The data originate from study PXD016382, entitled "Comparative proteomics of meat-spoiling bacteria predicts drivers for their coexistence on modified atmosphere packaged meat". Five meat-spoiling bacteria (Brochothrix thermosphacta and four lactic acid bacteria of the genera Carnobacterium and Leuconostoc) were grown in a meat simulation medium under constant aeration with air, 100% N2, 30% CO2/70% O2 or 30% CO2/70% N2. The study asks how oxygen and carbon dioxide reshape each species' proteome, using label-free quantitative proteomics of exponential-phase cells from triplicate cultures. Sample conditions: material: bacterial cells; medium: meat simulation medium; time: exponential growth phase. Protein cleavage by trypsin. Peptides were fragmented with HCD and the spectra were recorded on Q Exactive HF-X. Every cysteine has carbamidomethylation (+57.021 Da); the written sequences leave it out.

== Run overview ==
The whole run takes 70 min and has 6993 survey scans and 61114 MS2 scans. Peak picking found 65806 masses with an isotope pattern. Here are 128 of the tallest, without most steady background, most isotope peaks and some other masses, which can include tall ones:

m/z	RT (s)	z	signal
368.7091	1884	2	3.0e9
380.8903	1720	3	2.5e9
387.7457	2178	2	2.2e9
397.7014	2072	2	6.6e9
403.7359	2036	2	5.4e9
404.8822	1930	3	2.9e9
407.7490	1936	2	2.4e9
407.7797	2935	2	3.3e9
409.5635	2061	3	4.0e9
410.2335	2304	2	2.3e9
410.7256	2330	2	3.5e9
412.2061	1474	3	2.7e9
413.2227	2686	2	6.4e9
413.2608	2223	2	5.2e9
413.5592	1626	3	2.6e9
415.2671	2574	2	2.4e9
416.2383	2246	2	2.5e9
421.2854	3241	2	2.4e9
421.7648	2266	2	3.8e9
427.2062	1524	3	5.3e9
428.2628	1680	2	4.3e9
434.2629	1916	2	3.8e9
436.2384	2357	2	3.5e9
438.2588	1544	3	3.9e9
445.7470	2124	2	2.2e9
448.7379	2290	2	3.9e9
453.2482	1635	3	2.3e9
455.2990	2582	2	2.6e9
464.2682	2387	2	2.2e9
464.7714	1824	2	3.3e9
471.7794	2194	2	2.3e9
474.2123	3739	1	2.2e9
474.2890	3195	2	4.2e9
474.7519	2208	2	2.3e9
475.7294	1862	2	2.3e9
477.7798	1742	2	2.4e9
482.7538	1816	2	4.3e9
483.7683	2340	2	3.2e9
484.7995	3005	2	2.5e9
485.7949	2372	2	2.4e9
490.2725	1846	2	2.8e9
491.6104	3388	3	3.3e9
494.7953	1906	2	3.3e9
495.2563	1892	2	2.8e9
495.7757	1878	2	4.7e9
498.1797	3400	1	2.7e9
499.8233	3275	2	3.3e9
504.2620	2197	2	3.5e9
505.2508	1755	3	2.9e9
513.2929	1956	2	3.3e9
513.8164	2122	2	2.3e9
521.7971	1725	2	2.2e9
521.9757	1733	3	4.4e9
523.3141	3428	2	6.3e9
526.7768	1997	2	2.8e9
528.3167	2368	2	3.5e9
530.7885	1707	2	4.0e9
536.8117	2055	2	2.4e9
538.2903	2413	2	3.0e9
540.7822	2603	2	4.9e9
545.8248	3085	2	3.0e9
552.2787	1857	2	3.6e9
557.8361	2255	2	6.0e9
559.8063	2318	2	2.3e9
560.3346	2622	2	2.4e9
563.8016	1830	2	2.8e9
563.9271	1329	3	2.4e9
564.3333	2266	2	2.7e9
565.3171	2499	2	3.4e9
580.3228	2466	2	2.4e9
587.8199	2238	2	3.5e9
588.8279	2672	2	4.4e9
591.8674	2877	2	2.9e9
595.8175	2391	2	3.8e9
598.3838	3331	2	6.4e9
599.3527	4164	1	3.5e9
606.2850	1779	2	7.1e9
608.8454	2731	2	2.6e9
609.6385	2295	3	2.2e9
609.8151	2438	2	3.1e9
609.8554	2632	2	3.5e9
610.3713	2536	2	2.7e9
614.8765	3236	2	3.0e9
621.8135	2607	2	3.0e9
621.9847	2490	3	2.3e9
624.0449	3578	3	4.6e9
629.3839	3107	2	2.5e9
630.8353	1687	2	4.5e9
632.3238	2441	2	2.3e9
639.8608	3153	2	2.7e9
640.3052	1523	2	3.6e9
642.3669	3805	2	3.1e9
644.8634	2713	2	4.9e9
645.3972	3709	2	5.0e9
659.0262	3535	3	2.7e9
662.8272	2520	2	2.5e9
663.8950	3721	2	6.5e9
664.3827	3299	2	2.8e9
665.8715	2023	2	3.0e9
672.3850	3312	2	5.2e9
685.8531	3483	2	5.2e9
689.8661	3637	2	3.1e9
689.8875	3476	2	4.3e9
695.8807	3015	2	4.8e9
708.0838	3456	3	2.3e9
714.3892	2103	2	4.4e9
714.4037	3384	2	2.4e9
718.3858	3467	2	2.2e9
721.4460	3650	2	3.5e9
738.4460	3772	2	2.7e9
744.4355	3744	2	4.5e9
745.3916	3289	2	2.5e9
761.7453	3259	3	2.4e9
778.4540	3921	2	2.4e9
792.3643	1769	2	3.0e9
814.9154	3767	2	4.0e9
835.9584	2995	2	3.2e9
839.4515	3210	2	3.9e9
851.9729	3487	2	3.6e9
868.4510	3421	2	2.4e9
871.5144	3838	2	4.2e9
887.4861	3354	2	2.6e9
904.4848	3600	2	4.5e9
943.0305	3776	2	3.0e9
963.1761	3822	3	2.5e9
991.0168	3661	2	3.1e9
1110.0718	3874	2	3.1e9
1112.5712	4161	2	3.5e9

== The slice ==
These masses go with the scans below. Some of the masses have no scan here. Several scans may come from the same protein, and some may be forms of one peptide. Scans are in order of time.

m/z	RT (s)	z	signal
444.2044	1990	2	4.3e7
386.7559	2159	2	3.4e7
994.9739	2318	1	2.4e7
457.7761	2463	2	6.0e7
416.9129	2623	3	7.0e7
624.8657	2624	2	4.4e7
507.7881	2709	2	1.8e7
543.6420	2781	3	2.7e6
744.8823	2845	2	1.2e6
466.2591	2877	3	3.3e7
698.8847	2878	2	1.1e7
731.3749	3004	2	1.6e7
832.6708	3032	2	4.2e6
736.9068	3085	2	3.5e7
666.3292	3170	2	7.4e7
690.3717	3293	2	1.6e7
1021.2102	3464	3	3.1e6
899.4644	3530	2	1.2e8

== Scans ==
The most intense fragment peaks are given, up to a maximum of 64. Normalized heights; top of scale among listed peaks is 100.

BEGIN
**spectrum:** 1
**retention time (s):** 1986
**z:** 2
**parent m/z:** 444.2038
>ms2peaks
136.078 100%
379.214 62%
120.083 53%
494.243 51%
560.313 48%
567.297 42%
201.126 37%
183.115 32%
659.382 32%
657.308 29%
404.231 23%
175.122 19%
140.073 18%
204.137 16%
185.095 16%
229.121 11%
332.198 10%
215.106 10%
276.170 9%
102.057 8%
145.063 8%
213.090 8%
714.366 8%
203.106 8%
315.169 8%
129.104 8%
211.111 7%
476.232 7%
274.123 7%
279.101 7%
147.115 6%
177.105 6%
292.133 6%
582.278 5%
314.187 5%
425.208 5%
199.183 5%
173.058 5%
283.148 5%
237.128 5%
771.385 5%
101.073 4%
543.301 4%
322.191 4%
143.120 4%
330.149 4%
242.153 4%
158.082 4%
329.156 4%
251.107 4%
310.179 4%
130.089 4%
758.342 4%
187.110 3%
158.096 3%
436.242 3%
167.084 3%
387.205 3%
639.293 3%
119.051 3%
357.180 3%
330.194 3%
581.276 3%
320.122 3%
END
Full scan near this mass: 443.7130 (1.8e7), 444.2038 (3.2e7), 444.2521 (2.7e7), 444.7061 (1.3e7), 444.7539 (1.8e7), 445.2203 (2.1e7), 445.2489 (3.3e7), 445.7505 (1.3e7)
Ion assignments: imm(Y) = 136.078, y(3) = 379.214, imm(F) = 120.083, y(4) = 494.243, y(5) = 657.308, y(1) = 175.122, a(1) = 102.057, int DG-CO = 145.063, b(2)-H2O = 213.090, a(2) = 203.106, y(4)-H2O = 476.232, int YD = 279.101, int DG = 173.058, y(2) = 322.191, y(5)^2 = 329.156, int YD-CO = 251.107, y(1)-NH3 = 158.096, y(5)-H2O = 639.293
Suggested sequence: ETYDGFR (99%)
Protein: cysteine desulfurase (MX635_04940, A0AAW8RDM4)

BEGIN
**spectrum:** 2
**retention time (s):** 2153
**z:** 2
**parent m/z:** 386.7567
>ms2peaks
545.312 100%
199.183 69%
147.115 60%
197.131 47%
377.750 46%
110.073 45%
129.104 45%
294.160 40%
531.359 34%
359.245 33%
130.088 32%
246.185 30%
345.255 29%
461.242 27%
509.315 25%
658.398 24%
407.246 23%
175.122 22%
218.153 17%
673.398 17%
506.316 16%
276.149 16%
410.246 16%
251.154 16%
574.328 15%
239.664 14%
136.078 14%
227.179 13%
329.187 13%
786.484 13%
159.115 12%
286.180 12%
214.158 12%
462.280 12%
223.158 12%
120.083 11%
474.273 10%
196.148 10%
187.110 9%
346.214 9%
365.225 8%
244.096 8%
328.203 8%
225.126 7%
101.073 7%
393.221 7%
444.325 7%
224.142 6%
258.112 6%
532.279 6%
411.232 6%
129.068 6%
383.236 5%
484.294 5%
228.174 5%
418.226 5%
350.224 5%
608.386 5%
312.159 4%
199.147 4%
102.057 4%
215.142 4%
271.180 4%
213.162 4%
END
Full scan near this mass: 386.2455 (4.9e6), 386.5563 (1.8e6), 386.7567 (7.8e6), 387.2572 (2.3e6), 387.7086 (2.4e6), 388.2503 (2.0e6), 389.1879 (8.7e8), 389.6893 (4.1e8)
Ion assignments: y(1) = 147.115, precursor-H2O^2 = 377.750, y(1)-H2O = 129.104, y(5) = 531.359, y(1)-NH3 = 130.088, y(2) = 246.185, y(3) = 345.255, b(5)-H2O = 509.315, b(4)-H2O = 410.246, b(3) = 329.187, int SVV = 286.180, a(2) = 214.158, b(2)-NH3 = 225.126, a(1) = 101.073, y(4) = 444.325, b(2)-H2O = 224.142, b(4)-NH3 = 411.232, y(2)-H2O = 228.174, b(6)-H2O = 608.386, b(3)-NH3 = 312.159
Suggested sequence: QLSVVVK (99%)
Protein: cysteine desulfurase (MX635_04940, A0AAW8RDM4)

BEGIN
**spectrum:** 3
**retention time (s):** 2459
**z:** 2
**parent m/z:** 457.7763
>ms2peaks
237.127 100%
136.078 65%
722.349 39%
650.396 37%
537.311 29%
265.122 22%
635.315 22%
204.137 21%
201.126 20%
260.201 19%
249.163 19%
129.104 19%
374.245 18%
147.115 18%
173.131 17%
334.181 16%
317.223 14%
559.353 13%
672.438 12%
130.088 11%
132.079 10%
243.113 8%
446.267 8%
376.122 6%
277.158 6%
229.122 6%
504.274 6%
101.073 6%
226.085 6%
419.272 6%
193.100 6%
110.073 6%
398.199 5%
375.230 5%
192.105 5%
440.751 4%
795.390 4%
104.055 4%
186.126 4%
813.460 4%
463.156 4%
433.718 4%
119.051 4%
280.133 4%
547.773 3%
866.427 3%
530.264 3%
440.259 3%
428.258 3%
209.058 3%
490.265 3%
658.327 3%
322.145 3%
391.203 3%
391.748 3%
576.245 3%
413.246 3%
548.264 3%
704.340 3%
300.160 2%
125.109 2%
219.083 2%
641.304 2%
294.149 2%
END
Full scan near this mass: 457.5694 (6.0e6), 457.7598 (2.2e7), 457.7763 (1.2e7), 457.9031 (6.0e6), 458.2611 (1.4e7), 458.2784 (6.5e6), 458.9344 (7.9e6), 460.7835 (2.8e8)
Ion assignments: y(2) = 260.201, y(1)-H2O = 129.104, y(1) = 147.115, y(3) = 317.223, y(5) = 559.353, y(6) = 672.438, y(1)-NH3 = 130.088, b(2) = 243.113, y(4) = 446.267, imm(Q) = 101.073, b(2)-NH3 = 226.085, y(4)-H2O = 428.258, y(7)-H2O^2 = 391.748
Suggested sequence: NQLIEGLK (99%)
Protein: cysteine desulfurase (MX635_04940, A0AAW8RDM4)
Probable second peptide in the scan: YLDLAHQYGYK (3+), giving b(2) = 277.158, y(4) = 530.264, y(5) = 658.327, y(6) = 795.390, y(7) = 866.427

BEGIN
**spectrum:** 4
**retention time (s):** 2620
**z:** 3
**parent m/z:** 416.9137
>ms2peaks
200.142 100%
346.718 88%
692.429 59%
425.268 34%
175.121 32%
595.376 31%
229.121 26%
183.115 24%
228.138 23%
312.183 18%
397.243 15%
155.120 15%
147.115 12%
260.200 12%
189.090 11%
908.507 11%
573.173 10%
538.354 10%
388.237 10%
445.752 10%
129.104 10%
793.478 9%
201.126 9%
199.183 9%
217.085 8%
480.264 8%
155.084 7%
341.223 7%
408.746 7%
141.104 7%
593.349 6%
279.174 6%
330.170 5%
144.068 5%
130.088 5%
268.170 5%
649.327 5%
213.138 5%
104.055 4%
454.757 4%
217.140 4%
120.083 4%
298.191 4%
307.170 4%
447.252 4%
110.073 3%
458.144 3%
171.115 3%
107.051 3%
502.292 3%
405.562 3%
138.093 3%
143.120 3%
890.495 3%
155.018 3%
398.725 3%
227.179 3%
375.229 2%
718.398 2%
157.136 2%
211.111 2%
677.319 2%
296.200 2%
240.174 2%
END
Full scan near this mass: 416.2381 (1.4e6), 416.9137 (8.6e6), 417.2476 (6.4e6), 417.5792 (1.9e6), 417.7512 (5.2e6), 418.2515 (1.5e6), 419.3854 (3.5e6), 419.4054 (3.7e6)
Ion assignments: a(2) = 200.142, y(6)^2 = 346.718, y(6) = 692.429, y(3) = 425.268, y(1) = 175.121, y(5) = 595.376, int ID = 229.121, b(2) = 228.138, y(2) = 312.183, y(7)^2 = 397.243, int DT-CO = 189.090, y(8) = 908.507, y(4) = 538.354, y(7)-H2O^2 = 388.237, y(8)-H2O^2 = 445.752, y(7) = 793.478, int ID-CO = 201.126, int LI-CO = 199.183, int DT = 217.085, int PG = 155.084, b(3) = 341.223, int IDT = 330.170, int PGI = 268.170, y(3)^2 = 213.138, y(8)^2 = 454.757, y(5)^2 = 298.191, imm(H) = 110.073, int GI = 171.115, y(9)-H2O^2 = 502.292, int GI-CO = 143.120, y(8)-H2O = 890.495, int LI = 227.179, b(2)-NH3 = 211.111
Suggested sequence: NLIDTPGIIHR (99%)
Protein: Ribosome biogenesis GTPase YqeH (CKN69_12230, A0A2R8A1F5)

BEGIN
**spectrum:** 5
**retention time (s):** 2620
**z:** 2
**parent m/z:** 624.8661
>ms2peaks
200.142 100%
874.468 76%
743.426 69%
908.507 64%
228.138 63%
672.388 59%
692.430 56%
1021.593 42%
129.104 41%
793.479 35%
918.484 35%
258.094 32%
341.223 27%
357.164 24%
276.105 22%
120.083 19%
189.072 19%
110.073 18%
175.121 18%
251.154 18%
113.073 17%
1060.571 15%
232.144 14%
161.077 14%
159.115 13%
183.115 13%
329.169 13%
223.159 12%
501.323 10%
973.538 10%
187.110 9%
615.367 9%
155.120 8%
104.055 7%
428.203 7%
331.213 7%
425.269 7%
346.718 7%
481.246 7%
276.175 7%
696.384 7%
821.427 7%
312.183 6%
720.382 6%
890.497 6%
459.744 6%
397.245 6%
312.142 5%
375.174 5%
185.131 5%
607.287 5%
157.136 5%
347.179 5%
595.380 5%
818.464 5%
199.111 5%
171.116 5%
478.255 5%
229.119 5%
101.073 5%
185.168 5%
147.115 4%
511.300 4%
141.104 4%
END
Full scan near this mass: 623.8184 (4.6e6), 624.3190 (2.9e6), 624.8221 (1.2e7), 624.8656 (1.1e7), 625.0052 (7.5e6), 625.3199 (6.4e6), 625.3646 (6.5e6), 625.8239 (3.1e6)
Same neutral mass as scan 4, at another charge and at about the same time. Shared peaks include scan 4's y(2), y(3), y(5), y(6), y(6)^2, y(7), y(7)^2 and y(8).
Ion assignments: a(2) = 200.142, y(8) = 908.507, b(2) = 228.138, y(6) = 692.430, y(9) = 1021.593, y(7) = 793.479, b(3) = 341.223, imm(H) = 110.073, y(1) = 175.121, y(3) = 425.269, y(6)^2 = 346.718, y(2) = 312.183, y(8)-H2O = 890.497, y(7)^2 = 397.245, y(5) = 595.380, y(9)^2 = 511.300
Suggested sequence: NLIDTPGIIHR (99%)
Protein: Ribosome biogenesis GTPase YqeH (CKN69_12230, A0A2R8A1F5)
Probable second peptide in the scan: GMSVMAGNGLVGR (2+), giving b(2) = 189.072, y(2) = 232.144, b(3) = 276.105, y(3) = 331.213, b(4) = 375.174, y(5) = 501.323, y(6) = 615.367, y(7) = 672.388, y(8) = 743.426, y(9) = 874.468, y(10) = 973.538, y(11) = 1060.571

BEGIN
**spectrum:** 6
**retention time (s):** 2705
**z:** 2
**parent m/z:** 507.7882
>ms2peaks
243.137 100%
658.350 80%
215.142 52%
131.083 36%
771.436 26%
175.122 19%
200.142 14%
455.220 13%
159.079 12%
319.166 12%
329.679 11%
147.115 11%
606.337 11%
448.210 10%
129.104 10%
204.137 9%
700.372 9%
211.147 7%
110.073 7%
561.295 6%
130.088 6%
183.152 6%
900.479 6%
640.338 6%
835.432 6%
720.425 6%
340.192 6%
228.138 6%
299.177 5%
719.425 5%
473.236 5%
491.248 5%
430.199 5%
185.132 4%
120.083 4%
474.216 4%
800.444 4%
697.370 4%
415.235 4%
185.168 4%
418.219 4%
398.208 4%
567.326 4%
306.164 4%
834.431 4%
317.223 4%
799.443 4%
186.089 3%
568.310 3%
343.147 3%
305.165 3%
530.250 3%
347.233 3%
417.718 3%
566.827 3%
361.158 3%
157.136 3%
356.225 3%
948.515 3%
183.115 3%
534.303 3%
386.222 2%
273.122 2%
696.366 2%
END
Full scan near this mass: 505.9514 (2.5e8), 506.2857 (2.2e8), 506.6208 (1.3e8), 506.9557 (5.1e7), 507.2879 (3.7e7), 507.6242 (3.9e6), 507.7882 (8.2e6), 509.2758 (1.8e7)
Ion assignments: b(2) = 243.137, y(6) = 658.350, a(2) = 215.142, y(7) = 771.436, int PLED = 455.220, y(3) = 319.166, y(6)^2 = 329.679, y(1) = 147.115, y(4) = 448.210, y(1)-H2O = 129.104, y(2) = 204.137, int IP = 211.147, y(5) = 561.295, y(1)-NH3 = 130.088, int IP-CO = 183.152, y(8) = 900.479, y(6)-H2O = 640.338, int EIP = 340.192, y(4)-H2O = 430.199, b(3) = 356.225, y(7)^2 = 386.222
Suggested sequence: IEIPLEDGK at M+1 (99%)
Protein: Ribosome biogenesis GTPase YqeH (CKN69_12230, A0A2R8A1F5)

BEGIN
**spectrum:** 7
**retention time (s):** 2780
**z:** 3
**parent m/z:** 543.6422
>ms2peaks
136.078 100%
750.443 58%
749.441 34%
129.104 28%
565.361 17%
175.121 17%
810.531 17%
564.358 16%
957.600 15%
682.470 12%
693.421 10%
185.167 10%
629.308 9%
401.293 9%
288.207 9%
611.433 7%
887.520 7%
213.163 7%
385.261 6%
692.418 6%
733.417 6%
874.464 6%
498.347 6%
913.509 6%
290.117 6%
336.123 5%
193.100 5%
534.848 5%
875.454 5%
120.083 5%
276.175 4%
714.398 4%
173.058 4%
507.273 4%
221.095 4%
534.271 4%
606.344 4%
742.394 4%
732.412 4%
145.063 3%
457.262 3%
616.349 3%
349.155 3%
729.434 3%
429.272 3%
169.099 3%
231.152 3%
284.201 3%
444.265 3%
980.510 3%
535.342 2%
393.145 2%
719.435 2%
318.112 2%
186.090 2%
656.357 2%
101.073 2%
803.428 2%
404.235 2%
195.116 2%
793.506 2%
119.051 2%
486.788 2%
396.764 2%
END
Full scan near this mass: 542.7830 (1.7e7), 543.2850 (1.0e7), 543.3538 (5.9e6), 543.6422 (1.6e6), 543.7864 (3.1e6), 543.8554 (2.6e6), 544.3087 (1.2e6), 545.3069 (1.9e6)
Ion assignments: y(1) = 175.121, b(6) = 629.308, y(8) = 887.520, imm(F) = 120.083, a(7) = 714.398, y(4) = 507.273, y(5) = 606.344, b(7) = 742.394, y(8)^2 = 444.265, y(6) = 719.435, imm(Q) = 101.073
Suggested sequence: RAGTENIPAIVGFQR (90%)
Protein: cysteine desulfurase (MX635_04940, A0AAW8RDM4)
Probable second peptide in the scan: KFQAILPLR (2+), giving b(2) = 276.175, y(2) = 288.207, y(3) = 385.261, b(3) = 404.235, y(4) = 498.347, y(5) = 611.433, y(6) = 682.470, y(7) = 810.531, y(8) = 957.600

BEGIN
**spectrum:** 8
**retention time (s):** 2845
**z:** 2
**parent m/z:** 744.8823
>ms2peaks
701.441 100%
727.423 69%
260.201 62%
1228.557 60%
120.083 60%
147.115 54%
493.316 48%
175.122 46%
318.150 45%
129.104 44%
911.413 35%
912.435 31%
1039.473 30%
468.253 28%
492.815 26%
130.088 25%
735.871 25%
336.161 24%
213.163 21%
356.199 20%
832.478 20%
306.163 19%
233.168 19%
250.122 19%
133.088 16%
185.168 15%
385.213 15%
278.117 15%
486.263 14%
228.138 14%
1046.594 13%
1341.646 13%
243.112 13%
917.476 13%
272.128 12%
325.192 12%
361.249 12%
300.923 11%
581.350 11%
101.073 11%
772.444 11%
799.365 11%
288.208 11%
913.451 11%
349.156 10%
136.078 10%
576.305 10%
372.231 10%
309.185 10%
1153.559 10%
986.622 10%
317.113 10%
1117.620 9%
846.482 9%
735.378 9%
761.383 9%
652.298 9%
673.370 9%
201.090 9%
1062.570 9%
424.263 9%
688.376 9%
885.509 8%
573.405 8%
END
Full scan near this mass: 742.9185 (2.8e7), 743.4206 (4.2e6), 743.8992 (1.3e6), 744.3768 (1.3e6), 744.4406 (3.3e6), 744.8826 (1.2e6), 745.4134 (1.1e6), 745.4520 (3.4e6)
Ion assignments: y(2) = 260.201, b(10) = 1228.557, imm(F) = 120.083, y(1) = 147.115, int SFT-H2O = 318.150, y(1)-H2O = 129.104, y(1)-NH3 = 130.088, precursor-NH3^2 = 735.871, int SFT = 336.161, b(11) = 1341.646, b(6) = 799.365, y(5) = 576.305, int SND = 317.113, precursor-H2O^2 = 735.378, b(5) = 652.298
Suggested sequence: RSFTCFLSNDLK at M+1 (85%)
Protein: Ribosome biogenesis GTPase YqeH (CKN69_12230, A0A2R8A1F5)

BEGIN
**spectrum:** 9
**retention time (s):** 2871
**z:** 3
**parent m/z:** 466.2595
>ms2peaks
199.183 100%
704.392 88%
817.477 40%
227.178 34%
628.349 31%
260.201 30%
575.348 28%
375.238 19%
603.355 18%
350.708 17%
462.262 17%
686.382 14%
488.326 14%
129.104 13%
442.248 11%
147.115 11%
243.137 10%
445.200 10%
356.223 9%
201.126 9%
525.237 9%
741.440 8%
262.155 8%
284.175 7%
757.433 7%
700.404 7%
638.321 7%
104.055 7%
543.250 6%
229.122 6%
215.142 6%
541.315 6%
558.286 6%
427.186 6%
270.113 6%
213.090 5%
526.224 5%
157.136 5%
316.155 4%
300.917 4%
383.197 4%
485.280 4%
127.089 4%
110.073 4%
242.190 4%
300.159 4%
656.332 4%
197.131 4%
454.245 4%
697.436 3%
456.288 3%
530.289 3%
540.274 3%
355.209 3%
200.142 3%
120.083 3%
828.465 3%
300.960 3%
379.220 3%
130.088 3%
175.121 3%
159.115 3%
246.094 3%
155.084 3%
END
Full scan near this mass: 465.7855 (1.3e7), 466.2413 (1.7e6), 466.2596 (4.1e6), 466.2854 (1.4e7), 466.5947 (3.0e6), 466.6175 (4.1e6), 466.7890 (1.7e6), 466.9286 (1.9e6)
Ion assignments: y(6) = 628.349, y(1)-H2O = 129.104, y(4) = 442.248, y(1) = 147.115, b(5)-H2O = 525.237, y(7) = 741.440, y(5)-H2O^2 = 262.155, y(2) = 284.175, b(6)-H2O = 638.321, b(5) = 543.250, y(5) = 541.315, b(5)-NH3 = 526.224, y(9)^2 = 485.280, imm(H) = 110.073, b(6) = 656.332, y(3) = 355.209, y(1)-NH3 = 130.088
Suggested sequence: QDAIDLLSVSAHK (99%)
Protein: cysteine desulfurase (MX635_04940, A0AAW8RDM4)

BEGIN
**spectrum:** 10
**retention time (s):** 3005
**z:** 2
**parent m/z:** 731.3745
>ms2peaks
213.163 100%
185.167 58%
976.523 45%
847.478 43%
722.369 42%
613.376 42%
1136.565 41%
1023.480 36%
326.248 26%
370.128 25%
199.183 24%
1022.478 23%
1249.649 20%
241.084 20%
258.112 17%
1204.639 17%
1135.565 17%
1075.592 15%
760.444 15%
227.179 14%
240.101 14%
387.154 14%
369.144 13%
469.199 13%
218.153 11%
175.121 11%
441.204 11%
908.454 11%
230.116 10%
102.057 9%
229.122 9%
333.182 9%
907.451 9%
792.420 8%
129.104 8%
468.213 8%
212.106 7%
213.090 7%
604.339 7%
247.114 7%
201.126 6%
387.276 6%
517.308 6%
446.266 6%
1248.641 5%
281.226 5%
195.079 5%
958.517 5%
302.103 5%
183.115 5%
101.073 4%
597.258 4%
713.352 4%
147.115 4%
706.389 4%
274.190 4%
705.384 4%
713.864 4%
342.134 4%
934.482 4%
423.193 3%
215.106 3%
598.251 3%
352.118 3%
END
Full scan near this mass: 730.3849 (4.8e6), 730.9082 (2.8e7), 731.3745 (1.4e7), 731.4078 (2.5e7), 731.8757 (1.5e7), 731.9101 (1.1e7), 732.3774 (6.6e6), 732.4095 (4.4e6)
Ion assignments: y(8) = 976.523, y(7) = 847.478, precursor-H2O^2 = 722.369, y(5) = 613.376, b(3)-NH3 = 370.128, b(2)-NH3 = 241.084, b(2) = 258.112, y(10) = 1204.639, y(9) = 1075.592, y(6) = 760.444, b(2)-H2O = 240.101, b(3) = 387.154, b(3)-H2O = 369.144, b(4)-NH3 = 469.199, y(1) = 175.121, a(2) = 230.116, imm(E) = 102.057, int EV = 229.122, b(4)-H2O = 468.213, int EV-CO = 201.126, y(3) = 387.276, y(8)-H2O = 958.517, a(1) = 101.073, b(5)-H2O = 597.258, y(2) = 274.190
Suggested sequence: QEEVESFPELVR (99%)
Protein: Ribosome biogenesis GTPase YqeH (CKN69_12230, A0A2R8A1F5)
Probable second peptide in the scan: VLILDDSTSALDAK (2+), giving y(1) = 147.115, b(2) = 213.163, y(2) = 218.153, b(3) = 326.248, y(3) = 333.182, y(4) = 446.266, y(5) = 517.308, y(6) = 604.339, y(7) = 705.384, y(8) = 792.420, y(9) = 907.451, y(10) = 1022.478, y(11) = 1135.565, y(12) = 1248.641

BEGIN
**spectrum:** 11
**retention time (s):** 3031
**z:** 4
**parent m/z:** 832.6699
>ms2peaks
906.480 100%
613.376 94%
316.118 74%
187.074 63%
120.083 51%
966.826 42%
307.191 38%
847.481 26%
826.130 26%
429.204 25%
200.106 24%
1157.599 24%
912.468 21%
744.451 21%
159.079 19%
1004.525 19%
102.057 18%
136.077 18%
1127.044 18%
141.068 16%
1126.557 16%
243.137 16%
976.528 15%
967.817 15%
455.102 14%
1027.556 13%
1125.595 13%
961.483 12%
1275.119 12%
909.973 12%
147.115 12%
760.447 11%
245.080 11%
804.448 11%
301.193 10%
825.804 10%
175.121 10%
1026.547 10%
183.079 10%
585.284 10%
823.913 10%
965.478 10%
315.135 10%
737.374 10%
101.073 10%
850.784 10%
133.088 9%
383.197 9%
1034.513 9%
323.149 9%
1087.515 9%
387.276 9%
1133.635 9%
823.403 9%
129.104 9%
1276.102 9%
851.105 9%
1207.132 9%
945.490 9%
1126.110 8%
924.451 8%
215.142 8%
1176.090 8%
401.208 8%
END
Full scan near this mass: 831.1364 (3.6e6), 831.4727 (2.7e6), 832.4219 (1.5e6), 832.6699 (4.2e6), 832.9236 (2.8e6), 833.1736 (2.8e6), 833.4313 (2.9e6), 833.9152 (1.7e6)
Ion assignments: y(15)^2 = 906.480, y(5) = 613.376, b(3) = 316.118, b(2) = 187.074, imm(F) = 120.083, y(25)^3 = 966.826, y(5)^2 = 307.191, y(7) = 847.481, b(4) = 429.204, y(20)^2 = 1157.599, y(24)^3 = 912.468, a(2) = 159.079, y(26)^3 = 1004.525, imm(E) = 102.057, imm(Y) = 136.077, int EL = 243.137, y(8) = 976.528, y(20)-CH4SO^2 = 1125.595, b(23)-H2O^2 = 1275.119, y(6) = 760.447, int DE = 245.080, y(1) = 175.121, imm(Q) = 101.073, y(22)^3 = 850.784, int ANH = 323.149, y(3) = 387.276, y(21)^2 = 1207.132, int EL-CO = 215.142, a(4) = 401.208
Suggested sequence: ADELYANHVGGM[+15.9949]LQPPRQEEVESFPELVR at M+1 (85%)
Protein: Ribosome biogenesis GTPase YqeH (CKN69_12230, A0A2R8A1F5)

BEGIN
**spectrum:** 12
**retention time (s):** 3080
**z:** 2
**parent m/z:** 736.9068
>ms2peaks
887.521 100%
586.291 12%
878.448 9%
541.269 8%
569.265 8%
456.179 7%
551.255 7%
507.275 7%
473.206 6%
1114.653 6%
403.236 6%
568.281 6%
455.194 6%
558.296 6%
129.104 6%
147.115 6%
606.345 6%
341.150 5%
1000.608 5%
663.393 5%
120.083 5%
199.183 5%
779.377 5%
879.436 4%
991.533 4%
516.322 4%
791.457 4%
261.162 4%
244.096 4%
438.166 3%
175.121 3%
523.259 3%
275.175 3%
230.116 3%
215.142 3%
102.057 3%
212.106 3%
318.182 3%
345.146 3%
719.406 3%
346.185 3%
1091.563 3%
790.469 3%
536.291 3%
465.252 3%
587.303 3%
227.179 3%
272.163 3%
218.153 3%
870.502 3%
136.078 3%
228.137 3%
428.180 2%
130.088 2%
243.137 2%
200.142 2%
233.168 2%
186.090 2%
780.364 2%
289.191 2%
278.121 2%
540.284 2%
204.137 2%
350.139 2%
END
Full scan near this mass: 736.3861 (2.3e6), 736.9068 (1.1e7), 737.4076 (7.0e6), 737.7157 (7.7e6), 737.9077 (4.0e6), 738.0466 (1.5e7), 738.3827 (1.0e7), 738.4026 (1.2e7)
Against scan 7, this peptide measures about 156.11 Da lighter. Recurring here: scan 7's y(1), y(4), y(5) and y(8). Shifted by that mass: scan 7's b(6) to 473.206 (b(5) here), b(7) to 586.291 (b(6) here).
Ion assignments: y(8) = 887.521, b(6) = 586.291, b(6)-NH3 = 569.265, b(5)-NH3 = 456.179, y(4) = 507.275, b(5) = 473.206, y(10) = 1114.653, b(6)-H2O = 568.281, b(5)-H2O = 455.194, a(6) = 558.296, y(5) = 606.345, b(4)-H2O = 341.150, y(9) = 1000.608, imm(F) = 120.083, int EN = 244.096, y(1) = 175.121, b(3) = 230.116, imm(E) = 102.057, b(3)-H2O = 212.106, int TEN = 345.146, y(7) = 790.469, y(8)-NH3 = 870.502, int NI = 228.137, int NI-CO = 200.142
Suggested sequence: AGTENIPAIVGFQR (99%)
Protein: cysteine desulfurase (MX635_04940, A0AAW8RDM4)

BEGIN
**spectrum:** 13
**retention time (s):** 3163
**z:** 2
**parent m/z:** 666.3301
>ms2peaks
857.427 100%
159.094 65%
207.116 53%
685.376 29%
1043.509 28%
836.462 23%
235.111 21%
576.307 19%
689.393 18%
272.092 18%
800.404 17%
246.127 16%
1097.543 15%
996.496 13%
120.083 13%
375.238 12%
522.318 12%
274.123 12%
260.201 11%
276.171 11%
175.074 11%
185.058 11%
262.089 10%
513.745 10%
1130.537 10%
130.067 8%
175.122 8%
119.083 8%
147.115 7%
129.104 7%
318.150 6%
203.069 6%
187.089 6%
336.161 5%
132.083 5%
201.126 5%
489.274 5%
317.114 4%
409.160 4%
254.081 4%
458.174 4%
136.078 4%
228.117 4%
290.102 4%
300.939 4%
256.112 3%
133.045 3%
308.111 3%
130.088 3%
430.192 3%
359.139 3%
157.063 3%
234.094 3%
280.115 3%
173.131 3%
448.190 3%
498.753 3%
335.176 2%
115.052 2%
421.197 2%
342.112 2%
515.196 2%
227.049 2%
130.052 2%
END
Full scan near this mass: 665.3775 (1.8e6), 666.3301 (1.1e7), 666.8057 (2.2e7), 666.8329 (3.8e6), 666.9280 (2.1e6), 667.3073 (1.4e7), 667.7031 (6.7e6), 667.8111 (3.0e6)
Ion assignments: a(2) = 207.116, y(7) = 836.462, b(2) = 235.111, y(5) = 576.307, y(6) = 689.393, y(9) = 1097.543, y(8) = 996.496, imm(F) = 120.083, y(2) = 260.201, y(1) = 147.115, y(1)-H2O = 129.104, b(3)-H2O = 318.150, b(3) = 336.161, y(4) = 489.274, int SND = 317.114, int FTC = 409.160, imm(C(cam)) = 133.045, y(1)-NH3 = 130.088, y(8)^2 = 498.753, int CFL = 421.197
Suggested sequence: SFTCFLSNDLK (99%)
Protein: Ribosome biogenesis GTPase YqeH (CKN69_12230, A0A2R8A1F5)
Probable second peptide in the scan: DSSWGDYFVTR (2+), giving y(1) = 175.122, b(2) = 203.069, y(2) = 276.171, b(3) = 290.102, y(3) = 375.238, y(5) = 685.376, y(6) = 800.404, y(7) = 857.427, y(8) = 1043.509, y(9) = 1130.537

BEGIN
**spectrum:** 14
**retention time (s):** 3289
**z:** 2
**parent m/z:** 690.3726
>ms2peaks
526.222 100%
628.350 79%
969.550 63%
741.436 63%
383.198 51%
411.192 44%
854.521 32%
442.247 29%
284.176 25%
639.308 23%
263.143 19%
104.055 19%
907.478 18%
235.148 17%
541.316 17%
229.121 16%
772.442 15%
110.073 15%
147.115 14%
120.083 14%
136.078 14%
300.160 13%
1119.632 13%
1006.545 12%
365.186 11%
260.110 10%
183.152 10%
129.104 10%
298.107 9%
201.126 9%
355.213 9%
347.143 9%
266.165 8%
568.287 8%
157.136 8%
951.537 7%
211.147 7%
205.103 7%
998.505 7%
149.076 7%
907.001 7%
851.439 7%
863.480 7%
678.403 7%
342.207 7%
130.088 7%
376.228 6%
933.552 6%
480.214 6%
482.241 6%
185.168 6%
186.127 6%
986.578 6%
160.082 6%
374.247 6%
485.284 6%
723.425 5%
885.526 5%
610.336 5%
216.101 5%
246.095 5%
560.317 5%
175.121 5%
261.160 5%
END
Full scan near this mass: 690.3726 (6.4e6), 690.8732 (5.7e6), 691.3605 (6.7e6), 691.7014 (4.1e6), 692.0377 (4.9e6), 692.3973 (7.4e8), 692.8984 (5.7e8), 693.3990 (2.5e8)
Relative to scan 9, this peptide measures about 17.03 Da lighter. Recurring here: scan 9's y(1), y(2), y(3), y(4), y(5), y(6), y(7) and y(9)^2. Shifted by that mass: scan 9's b(5) to 526.222, b(6) to 639.308.
Ion assignments: b(5) = 526.222, y(6) = 628.350, y(9) = 969.550, y(7) = 741.436, a(4) = 383.198, b(4) = 411.192, y(8) = 854.521, y(4) = 442.247, y(2) = 284.176, b(6) = 639.308, y(5) = 541.316, int ID = 229.121, imm(H) = 110.073, y(1) = 147.115, int DAI = 300.160, y(1)-H2O = 129.104, b(3) = 298.107, int LS = 201.126, y(3) = 355.213, y(2)-H2O = 266.165, y(9)-H2O = 951.537, int IDL = 342.207, y(1)-NH3 = 130.088, y(9)^2 = 485.284, y(7)-H2O = 723.425, y(6)-H2O = 610.336
Suggested sequence: [-17.0265]-QDAIDLLSVSAHK (99%)
Protein: cysteine desulfurase (MX635_04940, A0AAW8RDM4)
Probable second peptide in the scan: MGGFTLGQADILR (2+), giving y(1) = 175.121, b(3) = 246.095, y(7) = 772.442, y(8) = 885.526, y(9) = 986.578

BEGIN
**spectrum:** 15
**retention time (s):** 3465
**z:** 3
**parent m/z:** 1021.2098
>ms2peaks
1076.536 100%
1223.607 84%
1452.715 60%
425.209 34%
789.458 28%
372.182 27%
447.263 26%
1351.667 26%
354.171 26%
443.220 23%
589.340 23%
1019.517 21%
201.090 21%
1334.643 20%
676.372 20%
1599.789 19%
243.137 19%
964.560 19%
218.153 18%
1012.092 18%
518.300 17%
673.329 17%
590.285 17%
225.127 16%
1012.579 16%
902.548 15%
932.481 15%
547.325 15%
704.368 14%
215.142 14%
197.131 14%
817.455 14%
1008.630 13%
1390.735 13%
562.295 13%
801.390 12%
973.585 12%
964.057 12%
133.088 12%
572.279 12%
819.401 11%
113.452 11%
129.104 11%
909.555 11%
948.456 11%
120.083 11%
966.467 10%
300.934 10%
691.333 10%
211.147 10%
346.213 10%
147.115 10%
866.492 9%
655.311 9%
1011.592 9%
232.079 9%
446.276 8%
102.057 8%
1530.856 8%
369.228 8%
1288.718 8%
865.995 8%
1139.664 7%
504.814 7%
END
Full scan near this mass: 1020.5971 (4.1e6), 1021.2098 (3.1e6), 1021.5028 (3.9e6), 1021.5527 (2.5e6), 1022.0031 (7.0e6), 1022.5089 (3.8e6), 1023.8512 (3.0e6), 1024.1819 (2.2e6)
Ion assignments: y(7) = 789.458, y(6) = 676.372, y(8) = 902.548, y(5) = 547.325, b(10) = 1008.630, y(13) = 1390.735, y(9) = 973.585, b(9) = 909.555, y(4) = 446.276, imm(E) = 102.057, b(11) = 1139.664, b(10)^2 = 504.814
Suggested sequence: SIGAKPIEIVMTSGGTESDNTAIIETALSR (90%)
Protein: cysteine desulfurase (MX635_04940, A0AAW8RDM4)
Probable second peptide in the scan: ELEAFTQFGSDLDAATQAK (2+), giving y(1) = 147.115, y(2) = 218.153, b(2) = 243.137, y(3) = 346.213, b(3) = 372.182, b(4) = 443.220, y(4) = 447.263, y(5) = 518.300, y(6) = 589.340, b(5) = 590.285, y(7) = 704.368, y(8) = 817.455, b(7) = 819.401, y(9) = 932.481, b(8) = 966.467, y(10) = 1019.517, y(11) = 1076.536, y(12) = 1223.607, y(13) = 1351.667, y(14) = 1452.715, y(15) = 1599.789

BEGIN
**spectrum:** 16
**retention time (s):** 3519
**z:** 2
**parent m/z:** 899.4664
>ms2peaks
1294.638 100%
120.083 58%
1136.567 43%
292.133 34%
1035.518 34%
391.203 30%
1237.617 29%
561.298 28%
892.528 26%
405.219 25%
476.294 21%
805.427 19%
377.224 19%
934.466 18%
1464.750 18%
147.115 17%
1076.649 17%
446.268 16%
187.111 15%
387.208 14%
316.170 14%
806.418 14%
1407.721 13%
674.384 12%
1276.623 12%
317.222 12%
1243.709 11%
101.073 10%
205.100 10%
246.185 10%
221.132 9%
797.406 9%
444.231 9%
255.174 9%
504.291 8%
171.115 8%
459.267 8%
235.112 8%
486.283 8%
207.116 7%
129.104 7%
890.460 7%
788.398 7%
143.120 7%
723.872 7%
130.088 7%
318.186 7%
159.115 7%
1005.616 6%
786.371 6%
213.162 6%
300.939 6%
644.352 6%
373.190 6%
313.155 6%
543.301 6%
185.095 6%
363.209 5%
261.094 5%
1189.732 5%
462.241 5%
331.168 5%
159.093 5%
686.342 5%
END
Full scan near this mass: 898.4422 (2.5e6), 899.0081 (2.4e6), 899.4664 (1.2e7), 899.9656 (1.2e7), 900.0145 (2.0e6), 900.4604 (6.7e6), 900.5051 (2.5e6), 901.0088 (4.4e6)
Ion assignments: y(12) = 1294.638, imm(F) = 120.083, y(10) = 1136.567, int SFG = 292.133, y(9) = 1035.518, b(4) = 391.203, y(5) = 561.298, int SFGL = 405.219, a(5) = 476.294, y(7) = 805.427, y(8) = 934.466, y(14) = 1464.750, y(1) = 147.115, y(4) = 446.268, b(2) = 187.111, b(3)-H2O = 316.170, y(15)^2 = 806.418, y(13) = 1407.721, y(6) = 674.384, y(12)-H2O = 1276.623, y(3) = 317.222, int FG = 205.100, y(2) = 246.185, y(15)-H2O^2 = 797.406, b(5) = 504.291, int GL = 171.115, int SF = 235.112, b(5)-H2O = 486.283, int SF-CO = 207.116, y(1)-H2O = 129.104, precursor-H2O^2 = 890.460, y(7)-NH3 = 788.398, int GL-CO = 143.120, y(14)-H2O^2 = 723.872, y(1)-NH3 = 130.088, int FGL = 318.186, a(2) = 159.115, b(7)-H2O = 644.352, b(4)-H2O = 373.190, b(6)-H2O = 543.301, a(4) = 363.209, int EM = 261.094
Suggested sequence: VSFGLGTTTEMIDEAVK (99%)
Protein: cysteine desulfurase (MX635_04940, A0AAW8RDM4)

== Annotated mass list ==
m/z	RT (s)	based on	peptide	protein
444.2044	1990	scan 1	ETYDGFR	cysteine desulfurase (A0AAW8RDM4)
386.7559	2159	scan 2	QLSVVVK	cysteine desulfurase (A0AAW8RDM4)
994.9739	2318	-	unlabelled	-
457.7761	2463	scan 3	NQLIEGLK	cysteine desulfurase (A0AAW8RDM4)
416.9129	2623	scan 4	NLIDTPGIIHR	Ribosome biogenesis GTPase YqeH (A0A2R8A1F5)
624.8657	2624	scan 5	NLIDTPGIIHR	Ribosome biogenesis GTPase YqeH (A0A2R8A1F5)
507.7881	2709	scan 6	IEIPLEDGK at M+1	Ribosome biogenesis GTPase YqeH (A0A2R8A1F5)
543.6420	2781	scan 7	RAGTENIPAIVGFQR	cysteine desulfurase (A0AAW8RDM4)
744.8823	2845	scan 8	RSFTCFLSNDLK at M+1	Ribosome biogenesis GTPase YqeH (A0A2R8A1F5)
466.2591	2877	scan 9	QDAIDLLSVSAHK	cysteine desulfurase (A0AAW8RDM4)
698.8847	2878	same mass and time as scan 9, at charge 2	QDAIDLLSVSAHK	cysteine desulfurase (A0AAW8RDM4)
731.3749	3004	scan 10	QEEVESFPELVR	Ribosome biogenesis GTPase YqeH (A0A2R8A1F5)
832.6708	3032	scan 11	ADELYANHVGGM[+15.9949]LQPPRQEEVESFPELVR at M+1	Ribosome biogenesis GTPase YqeH (A0A2R8A1F5)
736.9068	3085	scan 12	AGTENIPAIVGFQR	cysteine desulfurase (A0AAW8RDM4)
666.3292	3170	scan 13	SFTCFLSNDLK	Ribosome biogenesis GTPase YqeH (A0A2R8A1F5)
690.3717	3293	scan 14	[-17.0265]-QDAIDLLSVSAHK	cysteine desulfurase (A0AAW8RDM4)
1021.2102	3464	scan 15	SIGAKPIEIVMTSGGTESDNTAIIETALSR	cysteine desulfurase (A0AAW8RDM4)
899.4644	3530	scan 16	VSFGLGTTTEMIDEAVK	cysteine desulfurase (A0AAW8RDM4)

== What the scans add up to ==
- Scans 1, 2, 3, 7, 9, 12, 14, 15 and 16: 8 peptides of cysteine desulfurase (MX635_04940, A0AAW8RDM4). These scans cover residues 57-86, 190-202, 234-248, 262-276 and 353-376 of its 381 residues.
- Scans 4, 5, 6, 8, 10, 11 and 13: 6 peptides of Ribosome biogenesis GTPase YqeH (CKN69_12230, A0A2R8A1F5). These scans cover residues 215-234, 284-295 and 304-332 of its 377 residues.